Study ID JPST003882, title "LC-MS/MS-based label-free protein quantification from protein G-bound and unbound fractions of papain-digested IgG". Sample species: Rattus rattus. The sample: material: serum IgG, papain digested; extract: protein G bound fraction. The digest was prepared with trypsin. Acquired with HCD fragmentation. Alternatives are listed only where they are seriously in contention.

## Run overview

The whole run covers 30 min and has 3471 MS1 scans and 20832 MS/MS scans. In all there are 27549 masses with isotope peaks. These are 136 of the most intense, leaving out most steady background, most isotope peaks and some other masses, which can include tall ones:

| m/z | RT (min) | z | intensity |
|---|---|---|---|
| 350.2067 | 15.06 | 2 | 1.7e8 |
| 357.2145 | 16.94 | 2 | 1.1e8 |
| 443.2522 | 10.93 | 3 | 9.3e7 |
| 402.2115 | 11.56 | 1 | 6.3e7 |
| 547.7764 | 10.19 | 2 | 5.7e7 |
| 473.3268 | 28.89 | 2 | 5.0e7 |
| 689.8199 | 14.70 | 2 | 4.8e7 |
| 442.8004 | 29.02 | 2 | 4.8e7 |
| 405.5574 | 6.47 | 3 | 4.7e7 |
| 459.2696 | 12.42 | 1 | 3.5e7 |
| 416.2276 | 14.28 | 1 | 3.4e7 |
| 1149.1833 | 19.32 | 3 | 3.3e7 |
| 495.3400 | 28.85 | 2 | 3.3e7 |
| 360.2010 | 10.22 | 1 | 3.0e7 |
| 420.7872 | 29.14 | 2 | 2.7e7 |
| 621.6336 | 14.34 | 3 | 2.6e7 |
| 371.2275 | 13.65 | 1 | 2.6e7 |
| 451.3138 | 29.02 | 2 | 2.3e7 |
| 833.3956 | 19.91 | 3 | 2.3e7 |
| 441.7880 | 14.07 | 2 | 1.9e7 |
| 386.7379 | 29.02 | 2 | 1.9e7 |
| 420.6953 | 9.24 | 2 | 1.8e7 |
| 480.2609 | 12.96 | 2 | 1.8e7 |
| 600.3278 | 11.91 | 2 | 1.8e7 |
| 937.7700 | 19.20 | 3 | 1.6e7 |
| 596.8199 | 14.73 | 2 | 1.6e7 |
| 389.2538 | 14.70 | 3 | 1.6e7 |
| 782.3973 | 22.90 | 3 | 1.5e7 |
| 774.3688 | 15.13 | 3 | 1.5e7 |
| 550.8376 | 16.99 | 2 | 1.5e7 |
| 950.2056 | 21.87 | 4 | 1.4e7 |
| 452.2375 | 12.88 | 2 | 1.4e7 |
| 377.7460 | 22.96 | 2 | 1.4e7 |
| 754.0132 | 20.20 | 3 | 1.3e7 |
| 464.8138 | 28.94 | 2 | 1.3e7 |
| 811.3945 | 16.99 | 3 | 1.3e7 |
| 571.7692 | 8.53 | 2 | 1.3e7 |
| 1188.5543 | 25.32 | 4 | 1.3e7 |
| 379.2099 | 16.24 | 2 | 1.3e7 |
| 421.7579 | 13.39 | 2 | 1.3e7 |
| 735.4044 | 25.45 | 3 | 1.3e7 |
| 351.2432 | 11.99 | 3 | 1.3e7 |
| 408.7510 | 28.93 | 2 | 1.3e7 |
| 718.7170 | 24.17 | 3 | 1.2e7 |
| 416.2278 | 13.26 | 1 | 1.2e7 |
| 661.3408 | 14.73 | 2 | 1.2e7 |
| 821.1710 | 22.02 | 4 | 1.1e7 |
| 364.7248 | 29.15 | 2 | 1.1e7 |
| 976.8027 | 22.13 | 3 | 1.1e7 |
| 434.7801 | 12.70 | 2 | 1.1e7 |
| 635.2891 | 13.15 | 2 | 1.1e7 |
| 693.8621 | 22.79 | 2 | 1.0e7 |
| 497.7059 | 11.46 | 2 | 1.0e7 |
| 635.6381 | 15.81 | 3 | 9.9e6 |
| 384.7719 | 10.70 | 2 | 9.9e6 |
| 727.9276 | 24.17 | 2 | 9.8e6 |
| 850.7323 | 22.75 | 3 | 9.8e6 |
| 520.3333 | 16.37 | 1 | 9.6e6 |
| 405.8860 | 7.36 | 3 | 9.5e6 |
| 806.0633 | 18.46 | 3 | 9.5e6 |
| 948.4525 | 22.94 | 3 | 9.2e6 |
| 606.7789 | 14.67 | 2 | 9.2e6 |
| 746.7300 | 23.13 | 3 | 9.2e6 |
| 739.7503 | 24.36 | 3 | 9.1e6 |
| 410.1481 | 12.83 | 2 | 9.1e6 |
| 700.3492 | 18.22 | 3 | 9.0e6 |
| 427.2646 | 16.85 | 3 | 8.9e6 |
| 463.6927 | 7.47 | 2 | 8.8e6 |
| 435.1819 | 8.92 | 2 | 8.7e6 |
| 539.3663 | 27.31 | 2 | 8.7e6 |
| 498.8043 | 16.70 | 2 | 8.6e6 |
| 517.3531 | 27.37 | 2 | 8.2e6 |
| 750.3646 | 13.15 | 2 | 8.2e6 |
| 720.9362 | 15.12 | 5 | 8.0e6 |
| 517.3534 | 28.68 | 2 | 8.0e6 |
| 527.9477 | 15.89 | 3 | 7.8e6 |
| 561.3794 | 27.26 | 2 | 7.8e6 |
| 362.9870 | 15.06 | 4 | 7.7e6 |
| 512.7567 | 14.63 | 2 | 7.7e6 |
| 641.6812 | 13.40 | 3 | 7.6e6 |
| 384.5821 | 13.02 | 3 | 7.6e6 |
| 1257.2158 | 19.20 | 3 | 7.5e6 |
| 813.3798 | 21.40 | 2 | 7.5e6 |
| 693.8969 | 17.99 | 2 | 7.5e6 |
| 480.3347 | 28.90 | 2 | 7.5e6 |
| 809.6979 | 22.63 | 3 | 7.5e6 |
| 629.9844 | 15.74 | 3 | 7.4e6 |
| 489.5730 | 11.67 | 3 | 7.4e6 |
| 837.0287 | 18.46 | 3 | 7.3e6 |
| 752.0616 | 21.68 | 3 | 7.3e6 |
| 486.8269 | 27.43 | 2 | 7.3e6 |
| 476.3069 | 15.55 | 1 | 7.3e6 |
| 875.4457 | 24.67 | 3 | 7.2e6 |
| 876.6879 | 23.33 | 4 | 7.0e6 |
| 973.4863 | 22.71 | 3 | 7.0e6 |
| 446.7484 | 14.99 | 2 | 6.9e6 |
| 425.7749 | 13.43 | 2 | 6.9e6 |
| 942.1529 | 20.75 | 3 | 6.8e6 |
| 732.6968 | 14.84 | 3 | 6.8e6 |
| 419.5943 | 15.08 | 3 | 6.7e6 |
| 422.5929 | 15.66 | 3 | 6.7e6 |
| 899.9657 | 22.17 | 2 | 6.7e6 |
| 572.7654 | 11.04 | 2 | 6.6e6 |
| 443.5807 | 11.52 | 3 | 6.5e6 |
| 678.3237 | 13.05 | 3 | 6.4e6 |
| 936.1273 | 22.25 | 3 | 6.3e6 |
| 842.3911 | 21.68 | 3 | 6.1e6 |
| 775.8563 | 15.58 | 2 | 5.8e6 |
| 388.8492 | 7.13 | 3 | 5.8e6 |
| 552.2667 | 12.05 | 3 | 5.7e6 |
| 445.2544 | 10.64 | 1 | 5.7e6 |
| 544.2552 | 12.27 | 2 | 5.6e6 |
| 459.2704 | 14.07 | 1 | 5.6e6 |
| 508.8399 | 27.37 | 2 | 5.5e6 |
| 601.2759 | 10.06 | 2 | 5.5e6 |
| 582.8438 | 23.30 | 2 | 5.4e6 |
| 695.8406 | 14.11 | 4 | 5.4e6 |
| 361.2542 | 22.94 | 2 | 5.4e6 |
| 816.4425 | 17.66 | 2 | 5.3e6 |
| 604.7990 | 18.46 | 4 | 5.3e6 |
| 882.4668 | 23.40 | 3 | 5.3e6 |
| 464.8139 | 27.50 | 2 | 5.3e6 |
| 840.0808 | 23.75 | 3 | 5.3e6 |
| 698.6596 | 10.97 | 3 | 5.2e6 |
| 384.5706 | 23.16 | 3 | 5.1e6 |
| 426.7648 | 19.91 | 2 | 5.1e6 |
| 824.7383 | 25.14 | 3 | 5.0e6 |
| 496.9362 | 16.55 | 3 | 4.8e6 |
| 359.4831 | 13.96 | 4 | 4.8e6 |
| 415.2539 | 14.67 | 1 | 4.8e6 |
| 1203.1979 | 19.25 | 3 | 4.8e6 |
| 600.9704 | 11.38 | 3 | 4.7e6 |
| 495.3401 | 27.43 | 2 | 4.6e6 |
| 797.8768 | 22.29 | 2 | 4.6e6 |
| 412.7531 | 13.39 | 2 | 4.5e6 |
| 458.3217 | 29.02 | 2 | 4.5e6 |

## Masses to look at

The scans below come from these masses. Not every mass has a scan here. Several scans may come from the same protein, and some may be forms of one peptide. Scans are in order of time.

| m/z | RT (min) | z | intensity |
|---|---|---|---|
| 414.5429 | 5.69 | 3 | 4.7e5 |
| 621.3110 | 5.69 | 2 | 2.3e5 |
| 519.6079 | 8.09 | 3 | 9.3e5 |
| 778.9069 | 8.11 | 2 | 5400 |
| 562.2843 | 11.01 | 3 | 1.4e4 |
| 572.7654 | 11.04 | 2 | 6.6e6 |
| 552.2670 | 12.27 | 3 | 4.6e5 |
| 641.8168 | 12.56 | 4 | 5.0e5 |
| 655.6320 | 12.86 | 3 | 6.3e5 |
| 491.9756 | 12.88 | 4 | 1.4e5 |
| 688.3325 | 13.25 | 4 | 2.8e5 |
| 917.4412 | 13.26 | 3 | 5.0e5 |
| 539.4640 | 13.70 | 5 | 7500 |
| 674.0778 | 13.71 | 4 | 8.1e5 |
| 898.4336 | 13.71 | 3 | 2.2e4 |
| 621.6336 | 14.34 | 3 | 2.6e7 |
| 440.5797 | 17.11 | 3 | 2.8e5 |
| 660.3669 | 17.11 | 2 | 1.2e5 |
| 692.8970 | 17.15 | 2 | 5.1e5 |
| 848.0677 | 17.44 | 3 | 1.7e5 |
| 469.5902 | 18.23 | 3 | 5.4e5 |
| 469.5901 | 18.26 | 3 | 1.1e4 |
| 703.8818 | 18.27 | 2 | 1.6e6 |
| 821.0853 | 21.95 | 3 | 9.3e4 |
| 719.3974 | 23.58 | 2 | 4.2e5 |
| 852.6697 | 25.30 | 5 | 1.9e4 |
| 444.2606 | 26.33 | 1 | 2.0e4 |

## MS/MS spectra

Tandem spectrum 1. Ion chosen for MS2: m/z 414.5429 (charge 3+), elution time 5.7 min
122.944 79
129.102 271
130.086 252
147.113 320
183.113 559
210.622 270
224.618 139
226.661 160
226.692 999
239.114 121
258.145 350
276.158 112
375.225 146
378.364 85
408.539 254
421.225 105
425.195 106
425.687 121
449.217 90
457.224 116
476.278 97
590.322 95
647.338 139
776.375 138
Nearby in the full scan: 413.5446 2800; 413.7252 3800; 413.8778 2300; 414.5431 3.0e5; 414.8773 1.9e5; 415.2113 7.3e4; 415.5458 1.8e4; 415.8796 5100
Best candidate: QVTHEGNTVEK
Posterior probability: 99%
Alternative assignments: nothing close
Source protein: Ig lambda-2 chain C region (P20767, Rattus norvegicus)
Peak identities:
ion	m/z
y1	147.113
y2	276.158
y3	375.225
y4	476.278
y5	590.322
y6	647.338
y7	776.375
y8 2+	457.224
y1-H2O	129.102
y1-NH3	130.086
y2-H2O	258.145
b4-NH3	449.217
b4-H2O 2+	224.618
b8-H2O 2+	425.195
b8-NH3 2+	425.687
p-H2O 3+	408.539
int TH	239.114

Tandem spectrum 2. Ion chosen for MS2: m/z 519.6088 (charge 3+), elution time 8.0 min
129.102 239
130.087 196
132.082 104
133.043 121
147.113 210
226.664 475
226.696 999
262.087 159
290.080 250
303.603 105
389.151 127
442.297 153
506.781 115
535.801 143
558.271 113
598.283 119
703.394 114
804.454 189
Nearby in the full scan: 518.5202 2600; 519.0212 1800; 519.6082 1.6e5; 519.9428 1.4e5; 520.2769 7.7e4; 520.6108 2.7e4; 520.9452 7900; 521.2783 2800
Best candidate: C[+57.0215]EVVHKTSSSPVVK
Posterior probability: 90%
Alternative assignments: nothing close
Source protein: Ig kappa chain C region, B allele (P01835, Rattus norvegicus)
Peak identities:
ion	m/z
y1	147.113
y4	442.297
y7	703.394
y8	804.454
b2	290.080
b3	389.151
b10 2+	558.271
y1-H2O	129.102
y1-NH3	130.087
b11-NH3 2+	598.283
a1	133.043
a2	262.087

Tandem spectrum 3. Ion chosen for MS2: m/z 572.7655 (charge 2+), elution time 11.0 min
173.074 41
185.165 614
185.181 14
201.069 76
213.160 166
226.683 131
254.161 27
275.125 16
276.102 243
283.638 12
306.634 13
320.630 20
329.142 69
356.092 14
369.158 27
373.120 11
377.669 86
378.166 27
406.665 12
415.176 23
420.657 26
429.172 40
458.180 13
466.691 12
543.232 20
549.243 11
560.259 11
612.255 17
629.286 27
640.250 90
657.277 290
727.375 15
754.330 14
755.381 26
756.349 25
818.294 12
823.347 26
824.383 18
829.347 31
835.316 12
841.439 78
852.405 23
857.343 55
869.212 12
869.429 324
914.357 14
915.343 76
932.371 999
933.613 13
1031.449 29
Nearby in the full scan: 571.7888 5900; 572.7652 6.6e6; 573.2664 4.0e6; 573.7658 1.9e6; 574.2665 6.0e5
Best candidate: IVPREC[+57.0215]NPC[+57.0215]
Posterior probability: 99%
Alternative assignments: nothing close
Source protein: Ig gamma-2A chain C region (Igg-2a, P20760, Rattus norvegicus)
Peak identities:
ion	m/z
y2	276.102
y6	835.316
y7	932.371
y7 2+	466.691
y8	1031.449
b2	213.160
b6	755.381
b7	869.429
y3-NH3	373.120
y6-NH3	818.294
y7-H2O	914.357
y7-NH3	915.343
y7-NH3 2+	458.180
b7-NH3	852.405
a2	185.165
a7	841.439
int PR	254.161
int PREC[+57.0215]	543.232
int PREC[+57.0215]N	657.277
int PREC[+57.0215]NP	754.330

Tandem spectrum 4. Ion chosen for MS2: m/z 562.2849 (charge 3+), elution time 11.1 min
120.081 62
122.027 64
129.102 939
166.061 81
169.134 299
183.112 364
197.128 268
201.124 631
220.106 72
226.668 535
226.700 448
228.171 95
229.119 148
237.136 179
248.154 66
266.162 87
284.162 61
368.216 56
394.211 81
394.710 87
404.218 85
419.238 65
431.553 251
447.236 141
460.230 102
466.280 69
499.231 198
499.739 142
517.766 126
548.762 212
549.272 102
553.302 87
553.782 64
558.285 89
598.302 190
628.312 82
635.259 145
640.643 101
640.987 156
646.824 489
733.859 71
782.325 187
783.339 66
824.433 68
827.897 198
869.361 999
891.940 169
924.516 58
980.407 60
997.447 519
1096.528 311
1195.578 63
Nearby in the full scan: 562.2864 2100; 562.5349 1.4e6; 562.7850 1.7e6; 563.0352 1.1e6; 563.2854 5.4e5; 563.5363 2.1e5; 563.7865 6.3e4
Best candidate: no reliable match

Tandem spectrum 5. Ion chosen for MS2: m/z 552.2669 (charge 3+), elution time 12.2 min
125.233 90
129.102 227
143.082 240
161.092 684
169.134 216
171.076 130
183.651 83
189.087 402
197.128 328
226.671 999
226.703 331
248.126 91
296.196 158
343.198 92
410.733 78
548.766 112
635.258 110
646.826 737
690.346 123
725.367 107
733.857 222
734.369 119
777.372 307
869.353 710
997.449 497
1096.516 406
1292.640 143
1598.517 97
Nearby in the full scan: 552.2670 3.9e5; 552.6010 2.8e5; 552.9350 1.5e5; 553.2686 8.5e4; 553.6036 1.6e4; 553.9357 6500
Best candidate: TSSSPVVKSFNRNEC
Posterior probability: 99%
Alternative assignments: nothing close
Source protein: Ig kappa chain C region, B allele (P01835, Rattus norvegicus)
Peak identities:
ion	m/z
y5	635.258
y7	869.353
y8	997.449
y9	1096.516
y9 2+	548.766
y11	1292.640
y11 2+	646.826
y12 2+	690.346
y13 2+	733.857
y14 2+	777.372
b2	189.087
b2-H2O	171.076
a2	161.092
a3	248.126
int PV-CO	169.134
int PV	197.128
int PVV	296.196

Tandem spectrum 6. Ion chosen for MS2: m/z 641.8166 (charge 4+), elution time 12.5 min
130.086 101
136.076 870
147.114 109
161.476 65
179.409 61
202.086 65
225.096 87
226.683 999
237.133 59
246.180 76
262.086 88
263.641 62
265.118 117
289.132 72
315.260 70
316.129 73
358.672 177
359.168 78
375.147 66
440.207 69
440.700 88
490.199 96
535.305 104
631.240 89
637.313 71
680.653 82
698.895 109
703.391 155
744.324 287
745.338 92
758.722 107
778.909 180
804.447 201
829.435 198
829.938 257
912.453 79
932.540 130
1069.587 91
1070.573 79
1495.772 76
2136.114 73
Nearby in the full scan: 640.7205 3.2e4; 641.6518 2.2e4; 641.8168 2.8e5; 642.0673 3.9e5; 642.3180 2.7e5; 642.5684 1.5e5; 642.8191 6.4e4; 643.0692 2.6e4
Against scan 2, the neutral mass is about 1007.43 Da heavier. Recurring here: that scan's y1, y7 and y8.
Best candidate: YESHNLYTC[+57.0215]EVVHKTSSSPVVK
Posterior probability: 99%
Alternative assignments: nothing close
Source protein: Ig kappa chain C region, B allele (P01835, Rattus norvegicus)
Peak identities:
ion	m/z
y1	147.114
y2	246.180
y7	703.391
y8	804.447
y9	932.540
y10	1069.587
y10 2+	535.305
y13 2+	698.895
y14 2+	778.909
y15 2+	829.435
b5	631.240
b5 2+	316.129
b6	744.324
y1-NH3	130.086
a2	265.118
p-H2O 4+	637.313
int SH	225.096
int VH	237.133
int TC[+57.0215]	262.086
int TC[+57.0215]EV	490.199
Imm-Y	136.076
y15 2+ isotope	829.938

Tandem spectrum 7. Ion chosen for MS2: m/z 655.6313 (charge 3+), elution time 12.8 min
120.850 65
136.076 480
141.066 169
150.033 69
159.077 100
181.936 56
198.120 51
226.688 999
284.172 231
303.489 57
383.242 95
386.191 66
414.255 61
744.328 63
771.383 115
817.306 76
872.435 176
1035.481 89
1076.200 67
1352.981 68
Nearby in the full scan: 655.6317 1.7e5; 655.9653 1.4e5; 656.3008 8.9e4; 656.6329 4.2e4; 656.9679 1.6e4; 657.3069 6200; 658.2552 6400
Best candidate: ADYESHNLYTC[+57.0215]EVVHK
Posterior probability: 90%
Alternative assignments: nothing close
Source protein: Ig kappa chain C region, B allele (P01835, Rattus norvegicus)
Peak identities:
ion	m/z
y2	284.172
y3	383.242
y6	771.383
y6 2+	386.191
y7	872.435
y8	1035.481
b7	817.306
a2	159.077
Imm-Y	136.076

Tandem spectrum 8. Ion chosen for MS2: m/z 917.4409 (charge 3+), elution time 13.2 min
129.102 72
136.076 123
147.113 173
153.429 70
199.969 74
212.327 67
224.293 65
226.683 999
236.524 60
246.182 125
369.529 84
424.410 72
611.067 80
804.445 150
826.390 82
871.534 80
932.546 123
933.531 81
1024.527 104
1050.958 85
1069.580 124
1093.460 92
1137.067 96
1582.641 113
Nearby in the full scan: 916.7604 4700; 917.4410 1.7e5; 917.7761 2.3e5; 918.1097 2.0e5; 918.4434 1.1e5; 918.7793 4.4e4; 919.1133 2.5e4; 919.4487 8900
Compared with scan 6, this peptide measures about 186.06 Da heavier. Recurring here: scan 6's y1, y2, y8 and y9.
Best candidate: ADYESHNLYTC[+57.0215]EVVHKTSSSPVVK
Posterior probability: 90%
Alternative assignments: nothing close
Source protein: Ig kappa chain C region, B allele (P01835, Rattus norvegicus)
Peak identities:
ion	m/z
y1	147.113
y2	246.182
y8	804.445
y9	932.546
y18 2+	1024.527
b9	1093.460
b13	1582.641
y1-H2O	129.102
Imm-Y	136.076

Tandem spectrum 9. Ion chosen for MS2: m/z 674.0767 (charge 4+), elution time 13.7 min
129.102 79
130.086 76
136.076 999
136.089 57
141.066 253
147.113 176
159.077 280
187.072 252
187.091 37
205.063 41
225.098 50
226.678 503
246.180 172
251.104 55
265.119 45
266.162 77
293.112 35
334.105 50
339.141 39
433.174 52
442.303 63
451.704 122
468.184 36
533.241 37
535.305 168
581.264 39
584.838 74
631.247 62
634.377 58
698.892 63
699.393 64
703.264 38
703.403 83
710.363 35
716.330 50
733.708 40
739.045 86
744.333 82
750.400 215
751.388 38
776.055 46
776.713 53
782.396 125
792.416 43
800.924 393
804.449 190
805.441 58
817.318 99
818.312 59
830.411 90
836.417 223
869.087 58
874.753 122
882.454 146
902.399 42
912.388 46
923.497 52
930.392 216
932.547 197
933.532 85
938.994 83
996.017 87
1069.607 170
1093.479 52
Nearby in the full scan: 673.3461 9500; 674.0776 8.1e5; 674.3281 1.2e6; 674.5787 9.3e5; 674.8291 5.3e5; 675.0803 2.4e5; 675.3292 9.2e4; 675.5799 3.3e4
Relative to scan 8, this peptide measures about 57.02 Da lighter. Recurring here: scan 8's b9, y1, y2, y8 and y9. Shifted by that mass, divided by the ion's charge: that scan's y18 2+ to 996.017.
Best candidate: ADYESHNLYTCEVVHKTSSSPVVK
Posterior probability: 99%
Alternative assignments: nothing close
Source protein: Ig kappa chain C region, B allele (P01835, Rattus norvegicus)
Peak identities:
ion	m/z
y1	147.113
y2	246.180
y4	442.303
y7	703.403
y8	804.449
y9	932.547
y10	1069.607
y10 2+	535.305
y11 2+	584.838
y12 2+	634.377
y13 2+	698.892
y14 2+	750.400
y15 2+	800.924
y16 2+	882.454
y17 2+	938.994
y18 2+	996.017
y20 3+	739.045
y22 3+	836.417
y23 3+	874.753
b2	187.072
b6	703.264
b7	817.318
b8	930.392
b9	1093.479
y1-H2O	129.102
y1-NH3	130.086
y15-NH3 2+	792.416
b8-H2O	912.388
a2	159.077
a8	902.399
int TC	205.063
int SH	225.098
int YT	265.119
int HK	266.162
int YE	293.112
int TCE	334.105
int SHN	339.141
int TCEV	433.174
int ESHN	468.184
Imm-Y	136.076
y13 2+ isotope	699.393

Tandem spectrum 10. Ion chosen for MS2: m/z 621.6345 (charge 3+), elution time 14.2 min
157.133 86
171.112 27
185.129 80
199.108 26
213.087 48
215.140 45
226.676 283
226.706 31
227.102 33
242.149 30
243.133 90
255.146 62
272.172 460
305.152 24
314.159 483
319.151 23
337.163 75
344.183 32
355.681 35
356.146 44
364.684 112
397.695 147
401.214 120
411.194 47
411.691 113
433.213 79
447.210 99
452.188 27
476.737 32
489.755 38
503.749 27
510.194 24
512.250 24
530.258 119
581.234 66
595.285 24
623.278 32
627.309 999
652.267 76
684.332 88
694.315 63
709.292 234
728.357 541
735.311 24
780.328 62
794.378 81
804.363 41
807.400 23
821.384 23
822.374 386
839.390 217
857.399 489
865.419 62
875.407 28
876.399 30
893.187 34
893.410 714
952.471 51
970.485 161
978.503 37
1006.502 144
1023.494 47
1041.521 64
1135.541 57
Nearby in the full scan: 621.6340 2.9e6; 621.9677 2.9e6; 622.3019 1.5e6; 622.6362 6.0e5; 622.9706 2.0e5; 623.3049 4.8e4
Best candidate: unidentified

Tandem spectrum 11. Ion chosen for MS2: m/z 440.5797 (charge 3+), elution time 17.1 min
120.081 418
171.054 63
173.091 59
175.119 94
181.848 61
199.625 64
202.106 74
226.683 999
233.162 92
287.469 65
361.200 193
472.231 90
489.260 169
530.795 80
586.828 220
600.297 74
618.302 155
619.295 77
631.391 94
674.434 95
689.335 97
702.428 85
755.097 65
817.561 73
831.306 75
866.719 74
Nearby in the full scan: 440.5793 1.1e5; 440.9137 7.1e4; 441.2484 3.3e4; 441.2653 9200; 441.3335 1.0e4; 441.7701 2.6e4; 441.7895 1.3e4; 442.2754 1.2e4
Best candidate: FLRLTAEQWR
Posterior probability: 99%
Alternative assignments: nothing close
Source protein: Ig lambda-2 chain C region (P20767, Rattus norvegicus)
Peak identities:
ion	m/z
y1	175.119
y2	361.200
y3	489.260
y4	618.302
y5	689.335
y9 2+	586.828
b5	631.391
b6	702.428
y3-NH3	472.231
y4-H2O	600.297
a2	233.162
a6	674.434
int TA	173.091
Imm-F	120.081

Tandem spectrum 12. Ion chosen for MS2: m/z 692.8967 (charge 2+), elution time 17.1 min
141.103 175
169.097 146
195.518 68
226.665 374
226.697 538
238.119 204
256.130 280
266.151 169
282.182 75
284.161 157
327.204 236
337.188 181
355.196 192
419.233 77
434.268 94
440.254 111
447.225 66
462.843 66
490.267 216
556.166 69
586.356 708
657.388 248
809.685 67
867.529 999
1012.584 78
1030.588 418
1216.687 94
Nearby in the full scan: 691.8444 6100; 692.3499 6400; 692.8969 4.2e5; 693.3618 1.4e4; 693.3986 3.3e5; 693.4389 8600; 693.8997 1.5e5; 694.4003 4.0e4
Best candidate: APSVYPLAPGTALK
Posterior probability: 90%
Alternative assignments: nothing close
Source protein: Ig gamma-2A chain C region (Igg-2a, P20760, Rattus norvegicus) (or a close relative)
Peak identities:
ion	m/z
y6	586.356
y7	657.388
y9	867.529
y9 2+	434.268
y10	1030.588
y12	1216.687
b2	169.097
b3	256.130
b4	355.196
y10-H2O	1012.584
b3-H2O	238.119
b4-H2O	337.188
a2	141.103
a4	327.204
int PSV-H2O	266.151
int PLA	282.182
int PSV	284.161
int PSVY	447.225

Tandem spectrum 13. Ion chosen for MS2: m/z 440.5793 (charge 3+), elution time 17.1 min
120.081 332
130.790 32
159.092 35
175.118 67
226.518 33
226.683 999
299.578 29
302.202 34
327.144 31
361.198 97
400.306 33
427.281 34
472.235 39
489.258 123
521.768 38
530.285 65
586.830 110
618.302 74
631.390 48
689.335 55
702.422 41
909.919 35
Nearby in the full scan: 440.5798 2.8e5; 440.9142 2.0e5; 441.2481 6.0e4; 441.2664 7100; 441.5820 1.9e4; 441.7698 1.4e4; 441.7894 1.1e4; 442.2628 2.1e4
The same precursor as scan 11 and at about the same time. Shared peaks include scan 11's b5, b6, y1, y2, y3, y4, y5 and y9 2+.
Best candidate: FLRLTAEQWR
Posterior probability: 99%
Alternative assignments: nothing close
Source protein: Ig lambda-2 chain C region (P20767, Rattus norvegicus)
Peak identities:
ion	m/z
y1	175.118
y2	361.198
y3	489.258
y4	618.302
y5	689.335
y8 2+	530.285
y9 2+	586.830
b5	631.390
b6	702.422
y3-NH3	472.235
y8-NH3 2+	521.768
Imm-F	120.081
Imm-W	159.092

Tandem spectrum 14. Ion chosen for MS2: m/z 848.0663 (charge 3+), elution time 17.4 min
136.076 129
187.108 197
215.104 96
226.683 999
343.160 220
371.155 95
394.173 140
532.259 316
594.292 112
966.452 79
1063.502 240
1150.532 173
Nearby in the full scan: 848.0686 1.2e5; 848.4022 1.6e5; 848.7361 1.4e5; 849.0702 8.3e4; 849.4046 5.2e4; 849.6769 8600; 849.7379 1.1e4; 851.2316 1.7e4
Best candidate: DVQMTQSPSYLAASPGESVSISC[+57.0215]K
Posterior probability: 90%
Alternative assignments: nothing close
Source protein: Ig-like domain-containing protein (ENSRNOG00000065855, A0A0G2JW41, Rattus norvegicus)
Peak identities:
ion	m/z
y3	394.173
y5	594.292
y9	966.452
y10	1063.502
y10 2+	532.259
y11	1150.532
b2	215.104
b3	343.160
a2	187.108
int SPGE	371.155
Imm-Y	136.076

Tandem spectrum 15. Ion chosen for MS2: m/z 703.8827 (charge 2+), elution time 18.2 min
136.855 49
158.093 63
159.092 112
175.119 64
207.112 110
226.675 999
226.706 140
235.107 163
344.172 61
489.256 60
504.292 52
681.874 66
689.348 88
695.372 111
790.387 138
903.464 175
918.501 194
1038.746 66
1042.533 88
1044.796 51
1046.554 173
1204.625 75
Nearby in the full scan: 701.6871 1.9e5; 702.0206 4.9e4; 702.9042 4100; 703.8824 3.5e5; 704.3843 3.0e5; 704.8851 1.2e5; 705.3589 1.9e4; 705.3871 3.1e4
Best candidate: SFLRLTAEQWR
Posterior probability: 99%
Alternative assignments: nothing close
Source protein: Ig lambda-2 chain C region (P20767, Rattus norvegicus)
Peak identities:
ion	m/z
y1	175.119
y3	489.256
y6	790.387
y7	903.464
b2	235.107
b4	504.292
b8	918.501
b9	1046.554
y1-NH3	158.093
y2-NH3	344.172
y8-NH3	1042.533
a2	207.112
p-NH3 2+	695.372
Imm-W	159.092

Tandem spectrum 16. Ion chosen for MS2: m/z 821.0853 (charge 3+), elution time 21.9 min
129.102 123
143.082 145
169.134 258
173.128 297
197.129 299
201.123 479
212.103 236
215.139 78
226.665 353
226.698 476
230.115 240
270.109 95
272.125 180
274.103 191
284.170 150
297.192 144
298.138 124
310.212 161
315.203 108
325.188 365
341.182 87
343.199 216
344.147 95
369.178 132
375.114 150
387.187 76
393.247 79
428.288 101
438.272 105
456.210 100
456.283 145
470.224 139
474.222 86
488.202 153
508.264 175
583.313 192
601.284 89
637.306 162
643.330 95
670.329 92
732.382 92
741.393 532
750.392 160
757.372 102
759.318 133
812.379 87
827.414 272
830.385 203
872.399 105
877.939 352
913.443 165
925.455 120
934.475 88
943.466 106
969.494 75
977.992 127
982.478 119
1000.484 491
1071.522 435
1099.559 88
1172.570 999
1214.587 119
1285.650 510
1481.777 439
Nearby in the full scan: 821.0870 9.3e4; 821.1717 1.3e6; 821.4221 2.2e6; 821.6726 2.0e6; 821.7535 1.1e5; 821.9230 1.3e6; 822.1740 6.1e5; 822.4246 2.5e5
Best candidate: KMVMETIEKIM[+15.9949]GNLGAADIDHK as its M+1 isotope
Posterior probability: 25%
Alternative assignments: KMVM[+15.9949]ETIEKIMGNLGAADIDHK as its M+1 isotope (prob. 5%); none of these (prob. 70%)
Positional isomers that this scan does not fully resolve.
Source protein: Splicing factor 3B subunit 1 (Sf3b1, G3V7T6, Rattus norvegicus), if the peptide is right
Peak identities (first sequence):
ion	m/z
y2	284.170
y1-H2O	129.102
b5-H2O	601.284

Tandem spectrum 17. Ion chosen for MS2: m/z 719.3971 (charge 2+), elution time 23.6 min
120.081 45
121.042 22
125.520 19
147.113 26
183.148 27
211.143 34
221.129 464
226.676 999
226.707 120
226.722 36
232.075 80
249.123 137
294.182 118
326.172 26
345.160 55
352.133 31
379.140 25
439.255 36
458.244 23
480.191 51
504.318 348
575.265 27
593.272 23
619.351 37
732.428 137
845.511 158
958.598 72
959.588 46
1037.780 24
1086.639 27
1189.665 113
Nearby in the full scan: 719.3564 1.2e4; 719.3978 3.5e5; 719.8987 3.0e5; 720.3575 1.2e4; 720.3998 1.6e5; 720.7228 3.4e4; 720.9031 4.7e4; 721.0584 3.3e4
Best candidate: TFCQLILDPIFK
Posterior probability: 99%
Alternative assignments: nothing close
Source protein: Elongation factor 2 (Eef2, P05197, Rattus norvegicus)
Peak identities:
ion	m/z
y1	147.113
y2	294.182
y4	504.318
y5	619.351
y6	732.428
y7	845.511
y8	958.598
y10	1189.665
b2	249.123
b3	352.133
b4	480.191
b5	593.272
b5-H2O	575.265
a2	221.129
int PI-CO	183.148
int PI	211.143
int CQ	232.075
int LDP	326.172
int CQL	345.160
int ILDP	439.255
int CQLI	458.244
Imm-F	120.081

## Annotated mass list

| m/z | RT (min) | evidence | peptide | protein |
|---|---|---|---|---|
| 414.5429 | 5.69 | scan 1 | QVTHEGNTVEK | Ig lambda-2 chain C region (P20767) |
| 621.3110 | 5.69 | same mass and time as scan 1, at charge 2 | QVTHEGNTVEK | Ig lambda-2 chain C region (P20767) |
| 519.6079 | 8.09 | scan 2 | C[+57.0215]EVVHKTSSSPVVK | Ig kappa chain C region, B allele (P01835) |
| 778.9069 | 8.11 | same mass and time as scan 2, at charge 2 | C[+57.0215]EVVHKTSSSPVVK | Ig kappa chain C region, B allele (P01835) |
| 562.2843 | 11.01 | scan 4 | unknown | - |
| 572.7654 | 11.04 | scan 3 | IVPREC[+57.0215]NPC[+57.0215] | Igg-2a |
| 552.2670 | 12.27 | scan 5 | TSSSPVVKSFNRNEC | Ig kappa chain C region, B allele (P01835) |
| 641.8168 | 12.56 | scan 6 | YESHNLYTC[+57.0215]EVVHKTSSSPVVK | Ig kappa chain C region, B allele (P01835) |
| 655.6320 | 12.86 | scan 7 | ADYESHNLYTC[+57.0215]EVVHK | Ig kappa chain C region, B allele (P01835) |
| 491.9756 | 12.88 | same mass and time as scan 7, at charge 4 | ADYESHNLYTC[+57.0215]EVVHK | Ig kappa chain C region, B allele (P01835) |
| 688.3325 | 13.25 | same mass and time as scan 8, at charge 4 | ADYESHNLYTC[+57.0215]EVVHKTSSSPVVK | Ig kappa chain C region, B allele (P01835) |
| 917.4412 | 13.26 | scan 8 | ADYESHNLYTC[+57.0215]EVVHKTSSSPVVK | Ig kappa chain C region, B allele (P01835) |
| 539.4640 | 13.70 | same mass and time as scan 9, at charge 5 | ADYESHNLYTCEVVHKTSSSPVVK | Ig kappa chain C region, B allele (P01835) |
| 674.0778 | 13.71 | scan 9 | ADYESHNLYTCEVVHKTSSSPVVK | Ig kappa chain C region, B allele (P01835) |
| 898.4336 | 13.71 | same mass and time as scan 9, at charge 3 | ADYESHNLYTCEVVHKTSSSPVVK | Ig kappa chain C region, B allele (P01835) |
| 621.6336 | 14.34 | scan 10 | unknown | - |
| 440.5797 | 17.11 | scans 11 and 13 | FLRLTAEQWR | Ig lambda-2 chain C region (P20767) |
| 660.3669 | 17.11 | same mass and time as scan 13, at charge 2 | FLRLTAEQWR | Ig lambda-2 chain C region (P20767) |
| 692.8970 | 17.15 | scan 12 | APSVYPLAPGTALK | Igg-2a (or a close relative) |
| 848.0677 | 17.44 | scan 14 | DVQMTQSPSYLAASPGESVSISC[+57.0215]K | Ig-like domain-containing protein (A0A0G2JW41) |
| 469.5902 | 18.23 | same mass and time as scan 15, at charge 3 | SFLRLTAEQWR | Ig lambda-2 chain C region (P20767) |
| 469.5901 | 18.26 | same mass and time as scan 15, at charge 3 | SFLRLTAEQWR | Ig lambda-2 chain C region (P20767) |
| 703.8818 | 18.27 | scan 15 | SFLRLTAEQWR | Ig lambda-2 chain C region (P20767) |
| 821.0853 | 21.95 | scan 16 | KMVMETIEKIM[+15.9949]GNLGAADIDHK as its M+1 isotope (only a guess) | Sf3b1, if the peptide is right |
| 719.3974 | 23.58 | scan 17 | TFCQLILDPIFK | Eef2 |
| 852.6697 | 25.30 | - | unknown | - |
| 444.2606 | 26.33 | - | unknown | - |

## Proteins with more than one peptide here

- Scans 1, 11, 13 and 15: 3 peptides of Ig lambda-2 chain C region (P20767, Rattus norvegicus). These scans cover residues 68-78 and 86-96 of its 104 residues.
- Scans 2, 5, 6, 7, 8 and 9: 5 peptides of Ig kappa chain C region, B allele (P01835, Rattus norvegicus). These scans cover residues 76-106 of its 106 residues.
- Scans 3 and 12: 2 peptides of Ig gamma-2A chain C region (Igg-2a, P20760, Rattus norvegicus). These scans cover residues 5-18 and 97-105 of its 322 residues. 1 of the peptides could also come from a close relative.